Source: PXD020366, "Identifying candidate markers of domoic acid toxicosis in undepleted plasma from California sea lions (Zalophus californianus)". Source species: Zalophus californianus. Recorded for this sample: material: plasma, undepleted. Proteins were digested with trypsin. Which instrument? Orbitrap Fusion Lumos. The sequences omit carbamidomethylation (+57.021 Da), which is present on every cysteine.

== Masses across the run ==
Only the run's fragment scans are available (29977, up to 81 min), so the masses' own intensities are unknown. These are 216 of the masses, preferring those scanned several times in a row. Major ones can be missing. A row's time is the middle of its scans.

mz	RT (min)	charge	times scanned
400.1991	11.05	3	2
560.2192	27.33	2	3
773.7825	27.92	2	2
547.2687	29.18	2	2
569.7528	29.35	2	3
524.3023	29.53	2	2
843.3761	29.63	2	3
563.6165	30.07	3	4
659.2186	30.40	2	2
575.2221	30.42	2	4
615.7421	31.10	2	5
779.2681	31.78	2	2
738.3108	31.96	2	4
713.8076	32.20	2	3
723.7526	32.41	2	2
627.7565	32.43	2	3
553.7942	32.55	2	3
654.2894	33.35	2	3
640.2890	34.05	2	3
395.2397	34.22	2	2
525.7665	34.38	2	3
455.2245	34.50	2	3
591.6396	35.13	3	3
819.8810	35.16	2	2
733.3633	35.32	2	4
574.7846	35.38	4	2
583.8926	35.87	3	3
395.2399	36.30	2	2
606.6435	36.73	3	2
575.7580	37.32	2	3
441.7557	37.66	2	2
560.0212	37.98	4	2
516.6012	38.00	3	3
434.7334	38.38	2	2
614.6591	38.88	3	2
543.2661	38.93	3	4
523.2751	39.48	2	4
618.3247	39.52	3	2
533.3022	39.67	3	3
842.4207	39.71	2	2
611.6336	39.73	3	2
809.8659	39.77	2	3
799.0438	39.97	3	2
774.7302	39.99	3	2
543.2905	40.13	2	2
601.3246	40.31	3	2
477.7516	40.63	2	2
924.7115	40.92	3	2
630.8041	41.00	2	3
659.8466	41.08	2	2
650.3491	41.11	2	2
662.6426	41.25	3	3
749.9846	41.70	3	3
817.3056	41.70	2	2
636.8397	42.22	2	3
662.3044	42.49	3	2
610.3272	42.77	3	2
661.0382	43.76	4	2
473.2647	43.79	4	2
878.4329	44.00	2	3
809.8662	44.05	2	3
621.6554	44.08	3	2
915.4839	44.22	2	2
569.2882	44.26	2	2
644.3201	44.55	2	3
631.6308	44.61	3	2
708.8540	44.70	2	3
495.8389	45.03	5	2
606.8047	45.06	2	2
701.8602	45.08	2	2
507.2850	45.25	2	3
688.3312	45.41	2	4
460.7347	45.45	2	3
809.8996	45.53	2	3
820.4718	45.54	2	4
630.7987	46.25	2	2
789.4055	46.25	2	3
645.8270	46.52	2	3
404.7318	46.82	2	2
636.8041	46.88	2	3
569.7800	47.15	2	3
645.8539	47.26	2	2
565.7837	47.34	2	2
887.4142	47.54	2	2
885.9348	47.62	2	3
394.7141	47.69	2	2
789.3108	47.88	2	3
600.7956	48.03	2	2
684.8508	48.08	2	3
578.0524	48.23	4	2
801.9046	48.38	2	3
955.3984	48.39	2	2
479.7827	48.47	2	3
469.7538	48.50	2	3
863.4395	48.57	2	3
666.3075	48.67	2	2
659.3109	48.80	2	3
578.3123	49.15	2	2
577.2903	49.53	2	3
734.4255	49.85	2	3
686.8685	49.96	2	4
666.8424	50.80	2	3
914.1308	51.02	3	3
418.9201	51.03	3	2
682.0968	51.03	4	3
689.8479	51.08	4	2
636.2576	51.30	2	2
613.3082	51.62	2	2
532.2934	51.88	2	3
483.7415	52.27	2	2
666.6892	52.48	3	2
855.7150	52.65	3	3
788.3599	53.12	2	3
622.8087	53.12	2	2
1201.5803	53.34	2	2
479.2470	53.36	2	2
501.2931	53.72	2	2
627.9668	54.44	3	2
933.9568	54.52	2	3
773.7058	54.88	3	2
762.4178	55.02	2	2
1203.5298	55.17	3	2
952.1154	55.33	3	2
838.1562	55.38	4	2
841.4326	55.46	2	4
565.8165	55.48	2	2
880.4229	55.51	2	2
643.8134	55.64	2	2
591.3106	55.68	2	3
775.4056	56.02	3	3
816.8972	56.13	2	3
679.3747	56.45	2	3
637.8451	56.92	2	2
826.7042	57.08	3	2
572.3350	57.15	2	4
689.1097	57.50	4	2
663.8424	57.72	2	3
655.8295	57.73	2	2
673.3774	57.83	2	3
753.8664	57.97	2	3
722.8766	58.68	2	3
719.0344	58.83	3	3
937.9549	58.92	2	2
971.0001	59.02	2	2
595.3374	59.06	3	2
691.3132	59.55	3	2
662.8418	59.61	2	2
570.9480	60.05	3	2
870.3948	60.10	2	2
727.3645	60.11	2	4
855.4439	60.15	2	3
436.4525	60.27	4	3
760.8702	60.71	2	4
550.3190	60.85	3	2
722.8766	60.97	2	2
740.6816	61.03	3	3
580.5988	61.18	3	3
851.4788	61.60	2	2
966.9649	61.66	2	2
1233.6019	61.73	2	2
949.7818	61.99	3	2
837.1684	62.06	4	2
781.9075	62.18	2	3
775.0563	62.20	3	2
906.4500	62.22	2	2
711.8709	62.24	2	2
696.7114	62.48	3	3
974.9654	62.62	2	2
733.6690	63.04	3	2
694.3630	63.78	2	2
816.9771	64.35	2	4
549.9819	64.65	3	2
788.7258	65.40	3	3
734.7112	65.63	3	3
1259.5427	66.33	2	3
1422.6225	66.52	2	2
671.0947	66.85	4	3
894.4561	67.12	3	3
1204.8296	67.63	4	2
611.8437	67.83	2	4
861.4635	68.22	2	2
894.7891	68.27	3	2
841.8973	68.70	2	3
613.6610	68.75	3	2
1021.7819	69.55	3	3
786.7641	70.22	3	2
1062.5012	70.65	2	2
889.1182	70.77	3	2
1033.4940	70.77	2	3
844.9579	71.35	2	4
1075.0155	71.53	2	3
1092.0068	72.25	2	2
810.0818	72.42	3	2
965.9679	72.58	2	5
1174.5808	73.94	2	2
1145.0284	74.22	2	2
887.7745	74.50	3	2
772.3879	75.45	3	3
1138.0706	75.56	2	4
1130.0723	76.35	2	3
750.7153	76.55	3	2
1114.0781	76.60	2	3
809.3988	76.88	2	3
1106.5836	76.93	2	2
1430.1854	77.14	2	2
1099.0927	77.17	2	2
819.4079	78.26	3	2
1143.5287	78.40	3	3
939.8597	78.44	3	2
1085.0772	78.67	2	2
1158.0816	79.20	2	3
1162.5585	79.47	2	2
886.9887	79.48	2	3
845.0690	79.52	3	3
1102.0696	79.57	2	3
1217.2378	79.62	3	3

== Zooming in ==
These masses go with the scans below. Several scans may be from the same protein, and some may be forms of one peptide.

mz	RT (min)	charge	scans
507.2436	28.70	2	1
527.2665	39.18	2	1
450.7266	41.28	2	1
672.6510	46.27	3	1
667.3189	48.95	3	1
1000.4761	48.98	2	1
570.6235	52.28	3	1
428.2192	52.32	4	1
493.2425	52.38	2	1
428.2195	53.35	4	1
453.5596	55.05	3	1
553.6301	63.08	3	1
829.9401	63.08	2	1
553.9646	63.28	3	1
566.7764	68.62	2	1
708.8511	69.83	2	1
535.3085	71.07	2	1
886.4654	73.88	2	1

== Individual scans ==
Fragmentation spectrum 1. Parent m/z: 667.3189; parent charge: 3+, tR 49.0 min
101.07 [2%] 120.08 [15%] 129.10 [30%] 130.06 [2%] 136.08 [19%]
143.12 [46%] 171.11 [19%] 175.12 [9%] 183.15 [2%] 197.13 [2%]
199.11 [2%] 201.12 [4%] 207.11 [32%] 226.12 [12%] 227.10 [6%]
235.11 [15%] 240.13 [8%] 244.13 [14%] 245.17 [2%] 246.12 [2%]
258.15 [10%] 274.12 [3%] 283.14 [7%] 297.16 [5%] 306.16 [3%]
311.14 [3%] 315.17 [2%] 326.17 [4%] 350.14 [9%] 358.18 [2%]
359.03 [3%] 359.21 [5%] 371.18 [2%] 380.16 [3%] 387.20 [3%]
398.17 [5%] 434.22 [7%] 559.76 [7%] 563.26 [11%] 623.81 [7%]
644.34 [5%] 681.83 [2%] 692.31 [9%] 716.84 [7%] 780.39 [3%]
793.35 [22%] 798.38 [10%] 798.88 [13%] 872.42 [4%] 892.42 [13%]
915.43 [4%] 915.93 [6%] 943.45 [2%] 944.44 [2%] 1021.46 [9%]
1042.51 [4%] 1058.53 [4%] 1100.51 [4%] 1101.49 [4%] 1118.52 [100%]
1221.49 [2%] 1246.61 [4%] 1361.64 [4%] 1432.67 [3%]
Peak assignments: 1118.52 (y9), 143.12 (a2), 207.11 (SF-28 internal), 793.35 (y6), 171.11 (b2), 136.08 (imm. Y), 235.11 (SF internal), 120.08 (imm. F), 244.13 (DK internal), 798.88 (y13^2+ isotope), 892.42 (y7), 563.26 (y4), 798.38 (y13^2+), 258.15 (b3), 350.14 (YAD internal), 692.31 (y5), 175.12 (y1), 1021.46 (y8), 240.13 (b3-18), 623.81 (y10^2+), 559.76 (y9^2+), 434.22 (y3), 716.84 (y12^2+), 283.14 (FY-28 internal), 227.10 (PE internal), 915.93 (y15^2+ isotope), 398.17 (SFY internal), 326.17 (PEV internal), 915.43 (y15^2+), 201.12 (LS internal), 1246.61 (y10), 1361.64 (y11), 1101.49 (y9-17), 1100.51 (y9-18), 311.14 (FY internal), 1432.67 (y12), 387.20 (b4-18), 380.16 (SFY-18 internal), 306.16 (y2), 315.17 (ADK internal), 101.07 (imm. Q), 199.11 (PE-28 internal)
Top hit: GLSFYADKPEVTEEQMR
ID confidence: 99%

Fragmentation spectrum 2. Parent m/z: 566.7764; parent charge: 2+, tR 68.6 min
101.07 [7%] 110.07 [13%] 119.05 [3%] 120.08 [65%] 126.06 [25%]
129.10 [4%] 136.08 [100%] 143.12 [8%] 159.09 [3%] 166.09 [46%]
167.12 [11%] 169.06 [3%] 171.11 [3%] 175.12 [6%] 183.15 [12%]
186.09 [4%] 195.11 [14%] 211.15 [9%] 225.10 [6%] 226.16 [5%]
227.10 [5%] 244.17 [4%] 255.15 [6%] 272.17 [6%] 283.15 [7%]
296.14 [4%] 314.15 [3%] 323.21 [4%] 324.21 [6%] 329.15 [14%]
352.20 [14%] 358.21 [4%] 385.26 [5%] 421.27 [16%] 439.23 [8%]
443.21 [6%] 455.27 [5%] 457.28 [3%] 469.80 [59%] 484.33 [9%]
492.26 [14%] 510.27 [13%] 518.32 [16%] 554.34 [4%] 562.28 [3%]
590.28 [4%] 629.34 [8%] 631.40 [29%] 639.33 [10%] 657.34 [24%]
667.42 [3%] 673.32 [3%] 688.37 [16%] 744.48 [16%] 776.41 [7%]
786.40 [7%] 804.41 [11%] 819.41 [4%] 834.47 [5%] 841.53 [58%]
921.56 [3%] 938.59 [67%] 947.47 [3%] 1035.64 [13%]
Peak assignments: 136.08 (imm. Y), 120.08 (imm. F), 166.09 (y1), 657.34 (b6), 492.26 (b5-18), 329.15 (y2), 352.20 (b3), 510.27 (b5), 110.07 (imm. H), 804.41 (b7), 639.33 (b6-18), 629.34 (a6), 439.23 (b4), 786.40 (b7-18), 776.41 (a7), 443.21 (HSAF internal), 296.14 (HSA internal)
Top hit: TIHSAFFYF
ID confidence: 99%

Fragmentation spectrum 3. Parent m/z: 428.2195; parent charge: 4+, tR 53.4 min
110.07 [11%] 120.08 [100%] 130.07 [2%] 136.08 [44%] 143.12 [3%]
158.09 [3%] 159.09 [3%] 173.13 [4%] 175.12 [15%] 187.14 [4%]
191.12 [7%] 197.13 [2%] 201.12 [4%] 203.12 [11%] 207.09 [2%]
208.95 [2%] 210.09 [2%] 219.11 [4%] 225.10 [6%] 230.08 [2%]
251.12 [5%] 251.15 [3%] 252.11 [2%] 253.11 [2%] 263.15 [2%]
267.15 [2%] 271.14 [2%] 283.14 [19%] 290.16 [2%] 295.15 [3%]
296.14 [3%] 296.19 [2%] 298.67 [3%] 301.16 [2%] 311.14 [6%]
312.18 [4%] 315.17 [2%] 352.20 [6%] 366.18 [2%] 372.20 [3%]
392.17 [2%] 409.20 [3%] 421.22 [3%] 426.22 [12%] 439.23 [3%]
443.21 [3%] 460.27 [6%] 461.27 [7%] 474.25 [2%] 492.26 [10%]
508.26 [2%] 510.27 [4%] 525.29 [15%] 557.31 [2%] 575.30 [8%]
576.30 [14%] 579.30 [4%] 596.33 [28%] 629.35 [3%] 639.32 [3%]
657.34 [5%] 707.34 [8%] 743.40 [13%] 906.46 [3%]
Relative to scan 2, the neutral mass is about 577.31 Da heavier. The peaks in common include that scan's b3, b4, b5 and b6. Shifted by that mass: that scan's y1 to 743.40 (y6 here), y2 to 906.46 (y7 here).
Peak assignments: 120.08 (imm. F), 136.08 (imm. Y), 596.33 (y5), 283.14 (FY-28 internal), 175.12 (y1), 525.29 (y4), 743.40 (y6), 426.22 (y3), 110.07 (imm. H), 492.26 (b5-18), 191.12 (AF-28 internal), 352.20 (b3), 225.10 (HS internal), 311.14 (FY internal), 657.34 (b6), 312.18 (y2), 219.11 (AF internal), 187.14 (a2), 579.30 (y5-17), 510.27 (b5), 372.20 (y6^2+), 421.22 (b4-18), 298.67 (y5^2+), 409.20 (y3-17), 295.15 (y2-17), 639.32 (b6-18), 439.23 (b4), 158.09 (y1-17), 906.46 (y7), 443.21 (HSAF internal), 251.15 (IH internal), 263.15 (y4^2+), 290.16 (y5-17^2+), 508.26 (y4-17), 207.09 (HS-18 internal), 366.18 (AFF internal), 197.13 (b2-18)
Top hit: TIHSAFFYFAVNHR
ID confidence: 99%

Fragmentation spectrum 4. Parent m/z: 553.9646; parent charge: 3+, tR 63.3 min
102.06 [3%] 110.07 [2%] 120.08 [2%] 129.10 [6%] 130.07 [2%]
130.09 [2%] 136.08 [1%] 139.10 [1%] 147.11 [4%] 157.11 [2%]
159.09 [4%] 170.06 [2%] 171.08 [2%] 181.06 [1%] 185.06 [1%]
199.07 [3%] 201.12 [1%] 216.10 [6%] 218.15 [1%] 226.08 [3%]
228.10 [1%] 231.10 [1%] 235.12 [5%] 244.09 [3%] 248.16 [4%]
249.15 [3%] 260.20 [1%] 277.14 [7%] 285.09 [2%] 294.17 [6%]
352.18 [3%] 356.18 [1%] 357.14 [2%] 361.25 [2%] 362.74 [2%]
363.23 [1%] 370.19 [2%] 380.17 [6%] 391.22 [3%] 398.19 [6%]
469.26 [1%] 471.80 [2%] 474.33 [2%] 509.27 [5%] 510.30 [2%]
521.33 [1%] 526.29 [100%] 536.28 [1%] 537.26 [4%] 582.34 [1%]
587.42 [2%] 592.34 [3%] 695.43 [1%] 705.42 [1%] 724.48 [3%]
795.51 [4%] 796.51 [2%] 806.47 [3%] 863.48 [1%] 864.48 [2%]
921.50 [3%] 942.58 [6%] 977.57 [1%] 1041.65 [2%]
Peak assignments: 129.10 (y1-18), 216.10 (a2), 942.58 (y8), 147.11 (y1), 248.16 (y2), 795.51 (y7), 244.09 (b2), 724.48 (y6), 226.08 (b2-18), 102.06 (imm. E), 474.33 (y4), 110.07 (imm. H), 587.42 (y5), 1041.65 (y9), 130.09 (y1-17), 120.08 (imm. F), 471.80 (y8^2+), 361.25 (y3), 362.74 (y6^2+), 521.33 (y9^2+)
Top hit: NESGTEVFAHLLLTK as its M+1 isotope
ID confidence: 99%

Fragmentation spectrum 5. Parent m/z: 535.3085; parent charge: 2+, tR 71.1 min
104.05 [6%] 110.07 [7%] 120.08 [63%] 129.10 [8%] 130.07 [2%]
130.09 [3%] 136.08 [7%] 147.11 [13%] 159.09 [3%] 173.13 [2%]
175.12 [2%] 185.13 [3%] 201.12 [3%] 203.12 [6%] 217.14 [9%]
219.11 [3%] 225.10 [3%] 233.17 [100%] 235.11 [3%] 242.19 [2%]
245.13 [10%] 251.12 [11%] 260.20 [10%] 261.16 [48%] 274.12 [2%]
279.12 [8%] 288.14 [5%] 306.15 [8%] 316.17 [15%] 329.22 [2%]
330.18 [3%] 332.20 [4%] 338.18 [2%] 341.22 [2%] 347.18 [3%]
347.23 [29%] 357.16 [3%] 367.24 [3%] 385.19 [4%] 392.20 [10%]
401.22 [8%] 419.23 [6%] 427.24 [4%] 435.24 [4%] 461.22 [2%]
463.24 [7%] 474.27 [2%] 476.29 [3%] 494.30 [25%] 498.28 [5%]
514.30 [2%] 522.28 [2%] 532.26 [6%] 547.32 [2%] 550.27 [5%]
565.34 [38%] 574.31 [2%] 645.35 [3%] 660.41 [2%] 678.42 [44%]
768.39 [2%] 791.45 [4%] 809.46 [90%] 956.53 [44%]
Peak assignments: 233.17 (a2), 809.46 (y7), 120.08 (imm. F), 261.16 (b2), 678.42 (y6), 956.53 (y8), 565.34 (y5), 347.23 (y3), 494.30 (y4), 316.17 (MLA internal), 147.11 (y1), 251.12 (FM-28 internal), 260.20 (y2), 392.20 (b3), 245.13 (ML internal), 217.14 (ML-28 internal), 306.15 (AFS internal), 129.10 (y1-18), 279.12 (FM internal), 463.24 (FMLA internal), 419.23 (LAFS internal), 104.05 (imm. M), 288.14 (AFS-18 internal), 332.20 (LAF internal), 791.45 (y7-18), 201.12 (SL internal), 185.13 (LA internal), 130.09 (y1-17), 476.29 (y4-18), 235.11 (FS internal), 219.11 (AF internal), 173.13 (SL-28 internal), 242.19 (y2-18), 329.22 (y3-18), 660.41 (y6-18)
Top hit: IFMLAFSLK
ID confidence: 99%

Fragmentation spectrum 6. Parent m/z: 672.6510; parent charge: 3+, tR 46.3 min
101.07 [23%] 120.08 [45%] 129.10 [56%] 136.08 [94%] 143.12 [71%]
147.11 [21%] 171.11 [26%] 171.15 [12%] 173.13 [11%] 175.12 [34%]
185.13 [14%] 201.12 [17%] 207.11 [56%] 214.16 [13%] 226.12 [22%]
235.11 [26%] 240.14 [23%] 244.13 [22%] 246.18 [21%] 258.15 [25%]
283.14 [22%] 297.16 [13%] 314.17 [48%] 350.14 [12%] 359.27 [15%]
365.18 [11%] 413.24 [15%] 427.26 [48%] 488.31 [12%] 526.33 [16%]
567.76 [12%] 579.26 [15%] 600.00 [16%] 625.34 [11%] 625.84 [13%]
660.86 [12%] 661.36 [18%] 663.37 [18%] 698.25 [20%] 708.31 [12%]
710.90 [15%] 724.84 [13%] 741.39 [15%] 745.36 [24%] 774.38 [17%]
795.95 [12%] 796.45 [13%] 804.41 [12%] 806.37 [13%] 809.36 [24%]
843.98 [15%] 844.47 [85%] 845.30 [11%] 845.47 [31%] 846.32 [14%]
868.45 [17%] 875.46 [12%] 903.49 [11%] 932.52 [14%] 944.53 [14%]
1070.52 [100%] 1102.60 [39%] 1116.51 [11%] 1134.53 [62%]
Compared with scan 1, this peptide measures about 16.00 Da heavier. Shared peaks include that scan's b2, b3 and y1. Shifted by that mass, divided by the ion's charge: scan 1's y4 to 579.26, y5 to 708.31, y6 to 809.36, y9 to 1134.53, y9^2+ to 567.76.
Peak assignments: 1070.52 (y9-64), 136.08 (imm. Y), 143.12 (a2), 1134.53 (y9), 120.08 (imm. F), 175.12 (y1), 171.11 (b2), 258.15 (b3), 745.36 (y6-64), 809.36 (y6), 101.07 (imm. Q), 240.14 (b3-18), 774.38 (y13-64^2+), 579.26 (y4), 806.37 (y13^2+), 724.84 (y12^2+), 567.76 (y9^2+), 350.14 (YAD internal), 708.31 (y5), 1116.51 (y9-18)
Top hit: GLSFYADKPEVTEEQM[Oxidation]R
ID confidence: 99%

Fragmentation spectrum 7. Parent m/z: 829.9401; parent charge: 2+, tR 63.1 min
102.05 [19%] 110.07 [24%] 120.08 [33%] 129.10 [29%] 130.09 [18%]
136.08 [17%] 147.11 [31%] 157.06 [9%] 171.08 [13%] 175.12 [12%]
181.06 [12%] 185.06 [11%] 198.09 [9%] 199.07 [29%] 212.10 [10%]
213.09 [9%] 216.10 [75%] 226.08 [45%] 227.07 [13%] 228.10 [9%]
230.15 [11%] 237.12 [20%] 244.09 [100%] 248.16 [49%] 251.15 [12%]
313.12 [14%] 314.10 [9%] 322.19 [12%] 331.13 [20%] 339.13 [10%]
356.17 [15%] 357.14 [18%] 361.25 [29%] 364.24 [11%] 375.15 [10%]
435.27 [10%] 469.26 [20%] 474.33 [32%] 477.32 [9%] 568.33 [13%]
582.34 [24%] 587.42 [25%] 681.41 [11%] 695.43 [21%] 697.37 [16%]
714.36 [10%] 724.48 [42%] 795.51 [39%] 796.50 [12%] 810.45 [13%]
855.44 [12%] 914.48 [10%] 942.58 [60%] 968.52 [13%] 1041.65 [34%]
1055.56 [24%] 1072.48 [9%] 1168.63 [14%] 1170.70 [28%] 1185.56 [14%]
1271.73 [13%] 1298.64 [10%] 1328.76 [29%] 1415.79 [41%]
Peak assignments: 244.09 (b2), 216.10 (a2), 942.58 (y8), 248.16 (y2), 226.08 (b2-18), 724.48 (y6), 1415.79 (y13), 795.51 (y7), 1041.65 (y9), 120.08 (imm. F), 474.33 (y4), 147.11 (y1), 129.10 (y1-18), 361.25 (y3), 1328.76 (y12), 1170.70 (y10), 587.42 (y5), 110.07 (imm. H), 331.13 (b3), 469.26 (FAHL internal), 102.05 (imm. E), 130.09 (y1-17), 697.37 (b13-18^2+), 356.17 (FAH internal), 1185.56 (b11), 313.12 (b3-18), 1271.73 (y11), 227.07 (b2-17), 251.15 (HL internal), 322.19 (AHL internal), 364.24 (HLL internal), 230.15 (y2-18), 1298.64 (b12), 435.27 (AHLL internal), 375.15 (ESGT internal), 1072.48 (b10), 477.32 (HLLL internal), 314.10 (b3-17)
Top hit: NESGTEVFAHLLLTK
ID confidence: 99%

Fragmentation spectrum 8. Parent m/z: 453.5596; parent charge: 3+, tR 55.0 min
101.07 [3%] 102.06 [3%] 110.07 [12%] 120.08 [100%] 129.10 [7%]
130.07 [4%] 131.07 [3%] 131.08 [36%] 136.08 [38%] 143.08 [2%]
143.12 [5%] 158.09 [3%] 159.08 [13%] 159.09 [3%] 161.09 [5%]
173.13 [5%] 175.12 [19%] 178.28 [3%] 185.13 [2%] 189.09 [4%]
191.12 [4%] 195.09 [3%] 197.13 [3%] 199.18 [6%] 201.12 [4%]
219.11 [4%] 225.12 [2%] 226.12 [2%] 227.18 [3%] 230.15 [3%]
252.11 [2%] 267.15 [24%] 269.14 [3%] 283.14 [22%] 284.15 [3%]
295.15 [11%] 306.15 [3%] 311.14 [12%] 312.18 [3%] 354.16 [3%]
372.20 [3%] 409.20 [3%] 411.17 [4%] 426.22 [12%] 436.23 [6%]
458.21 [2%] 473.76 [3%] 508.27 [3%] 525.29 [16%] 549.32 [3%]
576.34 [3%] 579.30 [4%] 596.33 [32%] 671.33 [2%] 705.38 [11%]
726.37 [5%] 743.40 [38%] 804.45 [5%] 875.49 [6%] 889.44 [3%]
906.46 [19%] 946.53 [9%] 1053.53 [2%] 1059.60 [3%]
Compared with scan 3, this peptide measures about 351.19 Da lighter. The peaks in common include scan 3's y1, y2, y3, y4, y5, y6, y6^2+ and y7. Moved by the same mass: scan 3's b5 to 159.08 (b2 here), b6 to 306.15 (b3 here).
Peak assignments: 120.08 (imm. F), 743.40 (y6), 136.08 (imm. Y), 131.08 (a2), 596.33 (y5), 267.15 (FF-28 internal), 283.14 (FY-28 internal), 175.12 (y1), 906.46 (y7), 525.29 (y4), 159.08 (b2), 110.07 (imm. H), 426.22 (y3), 311.14 (FY internal), 295.15 (FF internal), 726.37 (y6-17), 579.30 (y5-17), 191.12 (AF-28 internal), 219.11 (AF internal), 508.27 (y4-17), 158.09 (y1-17), 889.44 (y7-17), 372.20 (y6^2+), 306.15 (b3), 312.18 (y2), 409.20 (y3-17), 1053.53 (y8), 252.11 (NH internal)
Top hit: SAFFYFAVNHR
ID confidence: 99%

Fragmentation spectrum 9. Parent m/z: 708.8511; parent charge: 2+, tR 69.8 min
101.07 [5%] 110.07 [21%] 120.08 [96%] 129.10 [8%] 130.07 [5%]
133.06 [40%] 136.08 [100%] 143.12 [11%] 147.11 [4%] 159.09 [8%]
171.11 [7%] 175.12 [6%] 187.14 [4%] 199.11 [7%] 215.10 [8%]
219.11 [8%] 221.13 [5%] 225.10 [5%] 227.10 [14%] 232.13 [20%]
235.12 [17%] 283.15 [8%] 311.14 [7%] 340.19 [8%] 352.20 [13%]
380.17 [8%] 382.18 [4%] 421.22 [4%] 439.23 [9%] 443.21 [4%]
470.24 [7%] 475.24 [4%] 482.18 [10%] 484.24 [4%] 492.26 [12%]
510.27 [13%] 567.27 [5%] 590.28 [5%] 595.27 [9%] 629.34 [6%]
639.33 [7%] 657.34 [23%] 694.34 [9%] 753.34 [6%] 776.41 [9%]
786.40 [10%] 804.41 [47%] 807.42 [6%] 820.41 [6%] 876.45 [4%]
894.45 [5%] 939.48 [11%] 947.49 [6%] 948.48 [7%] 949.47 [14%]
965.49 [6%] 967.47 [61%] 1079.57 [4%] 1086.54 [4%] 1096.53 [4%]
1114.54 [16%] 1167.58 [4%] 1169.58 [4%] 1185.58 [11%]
Against scan 2, the neutral mass is about 284.15 Da heavier. Recurring here: scan 2's b3, b4, b5, b6 and b7.
Peak assignments: 136.08 (imm. Y), 120.08 (imm. F), 967.47 (b8), 804.41 (b7), 133.06 (y1), 657.34 (b6), 110.07 (imm. H), 232.13 (y2), 1114.54 (b9), 949.47 (b8-18), 352.20 (b3), 510.27 (b5), 492.26 (b5-18), 143.12 (AV-28 internal), 1185.58 (b10), 939.48 (a8), 786.40 (b7-18), 439.23 (b4), 776.41 (a7), 219.11 (AF internal), 215.10 (y2-17), 283.15 (FY-28 internal), 639.33 (b6-18), 311.14 (FY internal), 171.11 (AV internal), 629.34 (a6), 225.10 (HS internal), 1086.54 (a9), 187.14 (a2), 443.21 (HSAF internal), 382.18 (YFA internal), 475.24 (b8-18^2+), 421.22 (b4-18), 484.24 (b8^2+), 1096.53 (b9-18)
Top hit: TIHSAFFYFAVN
ID confidence: 99%

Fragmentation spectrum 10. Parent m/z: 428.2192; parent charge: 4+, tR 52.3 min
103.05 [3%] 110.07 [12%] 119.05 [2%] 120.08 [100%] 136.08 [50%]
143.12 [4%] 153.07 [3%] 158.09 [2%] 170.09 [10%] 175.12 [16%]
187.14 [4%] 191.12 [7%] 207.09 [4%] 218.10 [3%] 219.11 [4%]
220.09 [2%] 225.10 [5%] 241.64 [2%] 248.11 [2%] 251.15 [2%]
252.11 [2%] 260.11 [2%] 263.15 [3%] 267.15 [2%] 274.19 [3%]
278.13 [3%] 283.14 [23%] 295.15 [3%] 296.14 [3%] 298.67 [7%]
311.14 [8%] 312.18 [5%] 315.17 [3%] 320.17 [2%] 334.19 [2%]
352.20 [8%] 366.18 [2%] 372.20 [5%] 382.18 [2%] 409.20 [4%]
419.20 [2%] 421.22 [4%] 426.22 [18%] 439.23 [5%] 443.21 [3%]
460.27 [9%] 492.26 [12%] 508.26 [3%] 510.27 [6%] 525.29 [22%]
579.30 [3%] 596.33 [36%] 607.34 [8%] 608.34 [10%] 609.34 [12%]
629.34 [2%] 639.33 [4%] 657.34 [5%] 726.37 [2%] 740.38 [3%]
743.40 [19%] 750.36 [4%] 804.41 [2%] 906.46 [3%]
Same precursor as scan 3. Recurring here: that scan's y3, y4, y4^2+, y5, y5^2+, y6, y6^2+ and y7.
Peak assignments: 120.08 (imm. F), 136.08 (imm. Y), 596.33 (y5), 283.14 (FY-28 internal), 525.29 (y4), 743.40 (y6), 426.22 (y3), 175.12 (y1), 492.26 (b5-18), 110.07 (imm. H), 352.20 (b3), 311.14 (FY internal), 191.12 (AF-28 internal), 298.67 (y5^2+), 510.27 (b5), 225.10 (HS internal), 372.20 (y6^2+), 312.18 (y2), 657.34 (b6), 439.23 (b4), 207.09 (HS-18 internal), 421.22 (b4-18), 409.20 (y3-17), 187.14 (a2), 219.11 (AF internal), 639.33 (b6-18), 906.46 (y7), 579.30 (y5-17), 295.15 (y2-17), 263.15 (y4^2+), 296.14 (HSA internal), 278.13 (HSA-18 internal), 508.26 (y4-17), 443.21 (HSAF internal), 629.34 (a6), 726.37 (y6-17), 334.19 (b3-18), 366.18 (AFF internal), 251.15 (IH internal), 252.11 (NH internal), 382.18 (YFA internal), 158.09 (y1-17), 320.17 (b6-18^2+), 804.41 (b7)
Top hit: TIHSAFFYFAVNHR
ID confidence: 99%

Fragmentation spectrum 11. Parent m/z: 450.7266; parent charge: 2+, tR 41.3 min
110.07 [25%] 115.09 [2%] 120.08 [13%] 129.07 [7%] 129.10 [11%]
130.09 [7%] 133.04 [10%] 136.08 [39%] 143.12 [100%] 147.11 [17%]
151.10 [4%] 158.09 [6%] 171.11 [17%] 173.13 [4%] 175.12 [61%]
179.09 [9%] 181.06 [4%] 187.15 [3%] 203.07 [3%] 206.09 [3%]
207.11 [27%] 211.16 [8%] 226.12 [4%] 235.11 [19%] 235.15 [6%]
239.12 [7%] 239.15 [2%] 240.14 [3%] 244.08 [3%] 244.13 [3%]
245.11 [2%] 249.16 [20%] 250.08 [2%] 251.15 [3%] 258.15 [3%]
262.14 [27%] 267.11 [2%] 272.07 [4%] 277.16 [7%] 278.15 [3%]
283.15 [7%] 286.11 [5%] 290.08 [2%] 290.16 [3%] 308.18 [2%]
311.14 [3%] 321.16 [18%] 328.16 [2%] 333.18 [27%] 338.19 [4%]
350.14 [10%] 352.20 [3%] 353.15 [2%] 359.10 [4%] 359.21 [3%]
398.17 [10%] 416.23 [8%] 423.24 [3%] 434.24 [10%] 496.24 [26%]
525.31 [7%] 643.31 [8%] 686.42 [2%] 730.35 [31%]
Against scan 1, the neutral mass is about 1099.50 Da lighter. The peaks in common include scan 1's b2 and b3. Moved by the same mass: that scan's y10 to 147.11 (y1 here), y11 to 262.14 (y2 here), y12 to 333.18 (y3 here).
Peak assignments: 143.12 (a2), 136.08 (imm. Y), 730.35 (y6), 262.14 (y2), 207.11 (SF-28 internal), 333.18 (y3), 496.24 (y4), 235.11 (SF internal), 171.11 (b2), 147.11 (y1), 120.08 (imm. F), 129.10 (y1-18), 350.14 (YAD internal), 398.17 (SFY internal), 643.31 (y5), 130.09 (y1-17), 283.15 (FY-28 internal), 311.14 (FY internal), 258.15 (b3), 240.14 (b3-18), 244.13 (y2-18), 245.11 (y2-17)
Top hit: GLSFYADK
ID confidence: 99%

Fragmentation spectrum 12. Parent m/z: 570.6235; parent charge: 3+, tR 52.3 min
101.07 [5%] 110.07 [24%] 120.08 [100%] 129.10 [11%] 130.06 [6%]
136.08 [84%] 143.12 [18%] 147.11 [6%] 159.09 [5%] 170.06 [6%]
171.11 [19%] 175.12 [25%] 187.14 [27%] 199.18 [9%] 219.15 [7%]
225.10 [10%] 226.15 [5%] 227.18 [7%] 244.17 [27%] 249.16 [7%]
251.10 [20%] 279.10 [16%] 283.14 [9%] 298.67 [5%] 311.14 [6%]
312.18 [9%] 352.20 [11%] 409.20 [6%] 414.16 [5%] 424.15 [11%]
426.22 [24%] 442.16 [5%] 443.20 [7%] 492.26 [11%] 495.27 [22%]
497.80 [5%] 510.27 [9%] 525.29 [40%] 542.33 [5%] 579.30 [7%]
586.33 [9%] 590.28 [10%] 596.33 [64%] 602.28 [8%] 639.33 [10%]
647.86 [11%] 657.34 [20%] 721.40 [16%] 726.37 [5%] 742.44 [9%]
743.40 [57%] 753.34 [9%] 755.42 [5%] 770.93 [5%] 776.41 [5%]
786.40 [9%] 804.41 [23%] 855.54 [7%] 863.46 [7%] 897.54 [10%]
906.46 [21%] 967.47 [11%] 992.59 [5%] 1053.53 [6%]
Same neutral mass as scan 3, in a different charge state. Recurring here: that scan's y1, y2, y3, y4, y5, y5^2+, y6 and y7.
Peak assignments: 120.08 (imm. F), 136.08 (imm. Y), 596.33 (y5), 743.40 (y6), 525.29 (y4), 187.14 (a2), 175.12 (y1), 110.07 (imm. H), 426.22 (y3), 804.41 (b7), 906.46 (y7), 657.34 (b6), 171.11 (AV internal), 143.12 (AV-28 internal), 352.20 (b3), 492.26 (b5-18), 967.47 (b8), 639.33 (b6-18), 225.10 (HS internal), 312.18 (y2), 283.14 (FY-28 internal), 786.40 (b7-18), 510.27 (b5), 579.30 (y5-17), 443.20 (HSAF internal), 311.14 (FY internal), 1053.53 (y8), 409.20 (y3-17), 726.37 (y6-17), 298.67 (y5^2+), 776.41 (a7)
Top hit: TIHSAFFYFAVNHR
ID confidence: 99%

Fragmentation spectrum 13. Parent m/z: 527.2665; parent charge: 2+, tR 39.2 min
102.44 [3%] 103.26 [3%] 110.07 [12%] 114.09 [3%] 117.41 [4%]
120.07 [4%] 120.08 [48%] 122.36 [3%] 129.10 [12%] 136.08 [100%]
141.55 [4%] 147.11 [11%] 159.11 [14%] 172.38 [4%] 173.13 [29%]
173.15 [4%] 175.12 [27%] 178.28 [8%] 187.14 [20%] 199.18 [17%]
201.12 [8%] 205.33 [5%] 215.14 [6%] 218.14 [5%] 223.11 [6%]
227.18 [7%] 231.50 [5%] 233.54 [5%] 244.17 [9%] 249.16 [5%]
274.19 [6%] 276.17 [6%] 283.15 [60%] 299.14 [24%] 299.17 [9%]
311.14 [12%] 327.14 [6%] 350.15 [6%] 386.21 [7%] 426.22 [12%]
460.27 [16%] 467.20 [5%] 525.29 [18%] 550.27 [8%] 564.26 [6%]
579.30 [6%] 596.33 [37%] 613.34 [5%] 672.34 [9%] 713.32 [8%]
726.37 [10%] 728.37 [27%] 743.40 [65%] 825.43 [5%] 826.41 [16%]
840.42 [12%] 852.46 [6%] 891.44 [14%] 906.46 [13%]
Compared with scan 8, the neutral mass is about 305.14 Da lighter. The peaks in common include that scan's y1, y3, y4, y5, y6 and y7.
Peak assignments: 136.08 (imm. Y), 743.40 (y6), 283.15 (a2), 120.08 (imm. F), 596.33 (y5), 175.12 (y1), 525.29 (y4), 906.46 (y7), 110.07 (imm. H), 311.14 (b2), 426.22 (y3), 726.37 (y6-17), 579.30 (y5-17)
Top hit: FYFAVNHR
ID confidence: 99%

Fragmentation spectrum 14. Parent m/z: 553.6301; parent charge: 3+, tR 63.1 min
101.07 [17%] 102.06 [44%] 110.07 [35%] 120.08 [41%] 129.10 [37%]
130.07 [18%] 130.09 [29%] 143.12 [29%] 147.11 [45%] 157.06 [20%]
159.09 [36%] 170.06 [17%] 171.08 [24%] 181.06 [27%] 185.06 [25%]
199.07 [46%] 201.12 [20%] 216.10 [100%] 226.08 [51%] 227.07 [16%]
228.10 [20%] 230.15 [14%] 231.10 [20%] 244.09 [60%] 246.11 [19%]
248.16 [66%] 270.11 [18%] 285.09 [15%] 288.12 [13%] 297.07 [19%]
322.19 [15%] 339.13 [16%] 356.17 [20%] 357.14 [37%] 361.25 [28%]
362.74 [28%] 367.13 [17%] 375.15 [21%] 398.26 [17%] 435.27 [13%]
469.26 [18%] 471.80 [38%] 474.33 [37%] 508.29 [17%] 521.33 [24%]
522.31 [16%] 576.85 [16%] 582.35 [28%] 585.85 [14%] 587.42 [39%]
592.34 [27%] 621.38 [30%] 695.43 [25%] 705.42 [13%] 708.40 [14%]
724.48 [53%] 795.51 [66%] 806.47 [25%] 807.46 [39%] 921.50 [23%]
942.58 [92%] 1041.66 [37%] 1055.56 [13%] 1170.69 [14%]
The same neutral mass as scan 7, in a different charge state and at about the same time. Recurring here: that scan's y3, y4, y5, y6, y7, y8, y9 and y10.
Peak assignments: 216.10 (a2), 942.58 (y8), 248.16 (y2), 795.51 (y7), 244.09 (b2), 724.48 (y6), 226.08 (b2-18), 147.11 (y1), 102.06 (imm. E), 120.08 (imm. F), 587.42 (y5), 471.80 (y8^2+), 129.10 (y1-18), 474.33 (y4), 1041.66 (y9), 110.07 (imm. H), 130.09 (y1-17), 361.25 (y3), 362.74 (y6^2+), 521.33 (y9^2+), 375.15 (ESGT internal), 228.10 (SGT-18 internal), 231.10 (TE internal), 356.17 (FAH internal), 246.11 (SGT internal), 270.11 (GTE-18 internal), 469.26 (FAHL internal), 398.26 (y7^2+), 227.07 (b2-17), 576.85 (y10-18^2+), 322.19 (AHL internal), 585.85 (y10^2+), 1170.69 (y10), 230.15 (y2-18), 708.40 (y13^2+), 435.27 (AHLL internal), 288.12 (GTE internal)
Top hit: NESGTEVFAHLLLTK
ID confidence: 99%

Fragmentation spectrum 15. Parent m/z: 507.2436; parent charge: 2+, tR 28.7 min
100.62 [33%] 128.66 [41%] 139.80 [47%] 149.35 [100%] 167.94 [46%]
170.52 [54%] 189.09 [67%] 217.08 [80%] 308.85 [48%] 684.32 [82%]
Peak assignments: 684.32 (y6), 217.08 (b2), 189.09 (a2)
Top hit: SEISYTDAK
ID confidence: 90%

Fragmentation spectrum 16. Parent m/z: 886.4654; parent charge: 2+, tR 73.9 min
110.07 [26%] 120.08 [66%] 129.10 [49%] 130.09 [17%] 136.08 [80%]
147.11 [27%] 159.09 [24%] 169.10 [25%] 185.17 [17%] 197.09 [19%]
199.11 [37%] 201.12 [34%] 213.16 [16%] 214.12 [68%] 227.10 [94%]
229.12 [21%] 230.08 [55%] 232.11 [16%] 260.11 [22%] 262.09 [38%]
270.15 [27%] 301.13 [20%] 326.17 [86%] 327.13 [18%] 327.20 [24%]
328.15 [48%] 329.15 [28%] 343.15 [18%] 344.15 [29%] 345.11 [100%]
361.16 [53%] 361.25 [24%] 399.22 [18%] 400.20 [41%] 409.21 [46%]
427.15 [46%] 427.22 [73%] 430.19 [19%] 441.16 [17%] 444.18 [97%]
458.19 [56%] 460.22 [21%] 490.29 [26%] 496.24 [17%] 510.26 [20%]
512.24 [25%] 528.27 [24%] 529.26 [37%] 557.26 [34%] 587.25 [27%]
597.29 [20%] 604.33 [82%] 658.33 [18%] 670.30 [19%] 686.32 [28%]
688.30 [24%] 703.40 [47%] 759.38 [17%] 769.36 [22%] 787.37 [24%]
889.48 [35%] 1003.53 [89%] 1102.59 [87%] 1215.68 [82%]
Peak assignments: 345.11 (NDD internal), 444.18 (b4), 1003.53 (y8), 1102.59 (y9), 1215.68 (y10), 604.33 (y5), 214.12 (b2), 458.19 (NDDI internal), 129.10 (y1-18), 703.40 (y6), 427.15 (b4-17), 400.20 (VNW internal), 529.26 (a5), 889.48 (y7), 557.26 (b5), 344.15 (DDI internal), 329.15 (b3), 147.11 (y1), 490.29 (y4), 327.20 (IVN internal), 361.25 (y3), 159.09 (imm. W), 197.09 (b2-17), 130.09 (y1-17)
Top hit: VNDDIIVNWVNETLK
ID confidence: 99%

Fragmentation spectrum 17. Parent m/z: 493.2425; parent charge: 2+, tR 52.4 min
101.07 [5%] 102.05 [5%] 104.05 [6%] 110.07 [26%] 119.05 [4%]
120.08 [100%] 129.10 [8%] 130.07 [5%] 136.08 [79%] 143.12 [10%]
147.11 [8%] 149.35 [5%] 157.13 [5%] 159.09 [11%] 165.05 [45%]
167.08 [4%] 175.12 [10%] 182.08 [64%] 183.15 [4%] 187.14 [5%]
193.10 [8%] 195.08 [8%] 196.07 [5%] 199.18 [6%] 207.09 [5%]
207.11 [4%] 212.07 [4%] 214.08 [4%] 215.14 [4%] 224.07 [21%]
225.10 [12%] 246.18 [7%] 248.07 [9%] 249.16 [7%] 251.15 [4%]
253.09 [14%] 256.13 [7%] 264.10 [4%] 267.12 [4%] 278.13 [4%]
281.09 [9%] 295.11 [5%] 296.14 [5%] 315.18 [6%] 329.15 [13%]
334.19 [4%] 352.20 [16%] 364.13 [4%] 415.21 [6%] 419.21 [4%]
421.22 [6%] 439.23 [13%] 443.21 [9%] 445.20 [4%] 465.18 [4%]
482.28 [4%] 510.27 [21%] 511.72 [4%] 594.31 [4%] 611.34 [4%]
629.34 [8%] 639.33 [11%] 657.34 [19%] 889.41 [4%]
Against scan 2, this peptide measures about 147.07 Da lighter. Recurring here: that scan's b3, b4, b5 and b6. Moved by the same mass: that scan's y2 to 182.08 (y1 here).
Peak assignments: 120.08 (imm. F), 136.08 (imm. Y), 182.08 (y1), 110.07 (imm. H), 510.27 (b5), 657.34 (b6), 352.20 (b3), 439.23 (b4), 329.15 (y2), 225.10 (HS internal), 639.33 (b6-18), 443.21 (HSAF internal), 629.34 (a6), 421.22 (b4-18), 187.14 (a2), 296.14 (HSA internal), 207.09 (HS-18 internal), 334.19 (b3-18), 278.13 (HSA-18 internal), 251.15 (IH internal), 215.14 (b2)
Top hit: TIHSAFFY
ID confidence: 99%

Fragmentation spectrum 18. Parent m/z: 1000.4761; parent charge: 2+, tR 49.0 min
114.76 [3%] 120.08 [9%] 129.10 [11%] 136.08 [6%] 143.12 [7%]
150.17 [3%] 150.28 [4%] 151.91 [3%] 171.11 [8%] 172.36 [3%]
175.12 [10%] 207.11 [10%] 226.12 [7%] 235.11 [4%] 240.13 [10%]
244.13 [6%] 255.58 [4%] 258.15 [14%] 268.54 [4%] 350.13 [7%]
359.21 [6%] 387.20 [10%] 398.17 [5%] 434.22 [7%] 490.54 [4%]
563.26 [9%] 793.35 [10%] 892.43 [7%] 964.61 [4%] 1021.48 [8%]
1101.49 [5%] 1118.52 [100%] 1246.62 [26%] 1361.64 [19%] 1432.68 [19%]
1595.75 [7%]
Same neutral mass as scan 1, in a different charge state and at about the same time. Shared peaks include that scan's y1, y3, y4, y6, y9, y10, y11 and y12.
Peak assignments: 1118.52 (y9), 1246.62 (y10), 1432.68 (y12), 1361.64 (y11), 258.15 (b3), 240.13 (b3-18), 793.35 (y6), 207.11 (SF-28 internal), 175.12 (y1), 387.20 (b4-18), 563.26 (y4), 120.08 (imm. F), 171.11 (b2), 434.22 (y3), 1595.75 (y13), 350.13 (YAD internal), 143.12 (a2), 136.08 (imm. Y), 244.13 (DK internal), 398.17 (SFY internal), 1101.49 (y9-17), 235.11 (SF internal)
Top hit: GLSFYADKPEVTEEQMR
ID confidence: 99%

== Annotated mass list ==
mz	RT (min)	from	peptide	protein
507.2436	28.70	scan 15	SEISYTDAK	ORM1
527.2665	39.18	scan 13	FYFAVNHR	ORM1
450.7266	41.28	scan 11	GLSFYADK	ORM1
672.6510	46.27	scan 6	GLSFYADKPEVTEEQM[Oxidation]R	ORM1
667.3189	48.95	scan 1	GLSFYADKPEVTEEQMR	ORM1
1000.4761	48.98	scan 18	GLSFYADKPEVTEEQMR	ORM1
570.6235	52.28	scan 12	TIHSAFFYFAVNHR	ORM1
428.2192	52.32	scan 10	TIHSAFFYFAVNHR	ORM1
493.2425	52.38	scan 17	TIHSAFFY	ORM1
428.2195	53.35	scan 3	TIHSAFFYFAVNHR	ORM1
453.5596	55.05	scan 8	SAFFYFAVNHR	ORM1
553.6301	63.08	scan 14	NESGTEVFAHLLLTK	ORM1
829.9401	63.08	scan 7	NESGTEVFAHLLLTK	ORM1
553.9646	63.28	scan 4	NESGTEVFAHLLLTK as its M+1 isotope	ORM1
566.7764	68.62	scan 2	TIHSAFFYF	ORM1
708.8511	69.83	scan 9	TIHSAFFYFAVN	ORM1
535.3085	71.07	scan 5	IFMLAFSLK	ORM1
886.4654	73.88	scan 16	VNDDIIVNWVNETLK	LCP1

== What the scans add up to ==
- Scans 1, 2, 3, 4, 5, 6, 7, 8, 9, 10, 11, 12, 13, 14, 15, 17 and 18: 11 peptides of Alpha-1-acid glycoprotein (ORM1, A0A6J2EPK7). These scans cover residues 61-74, 110-124, 128-136, 142-158 and 172-180 of its 206 residues.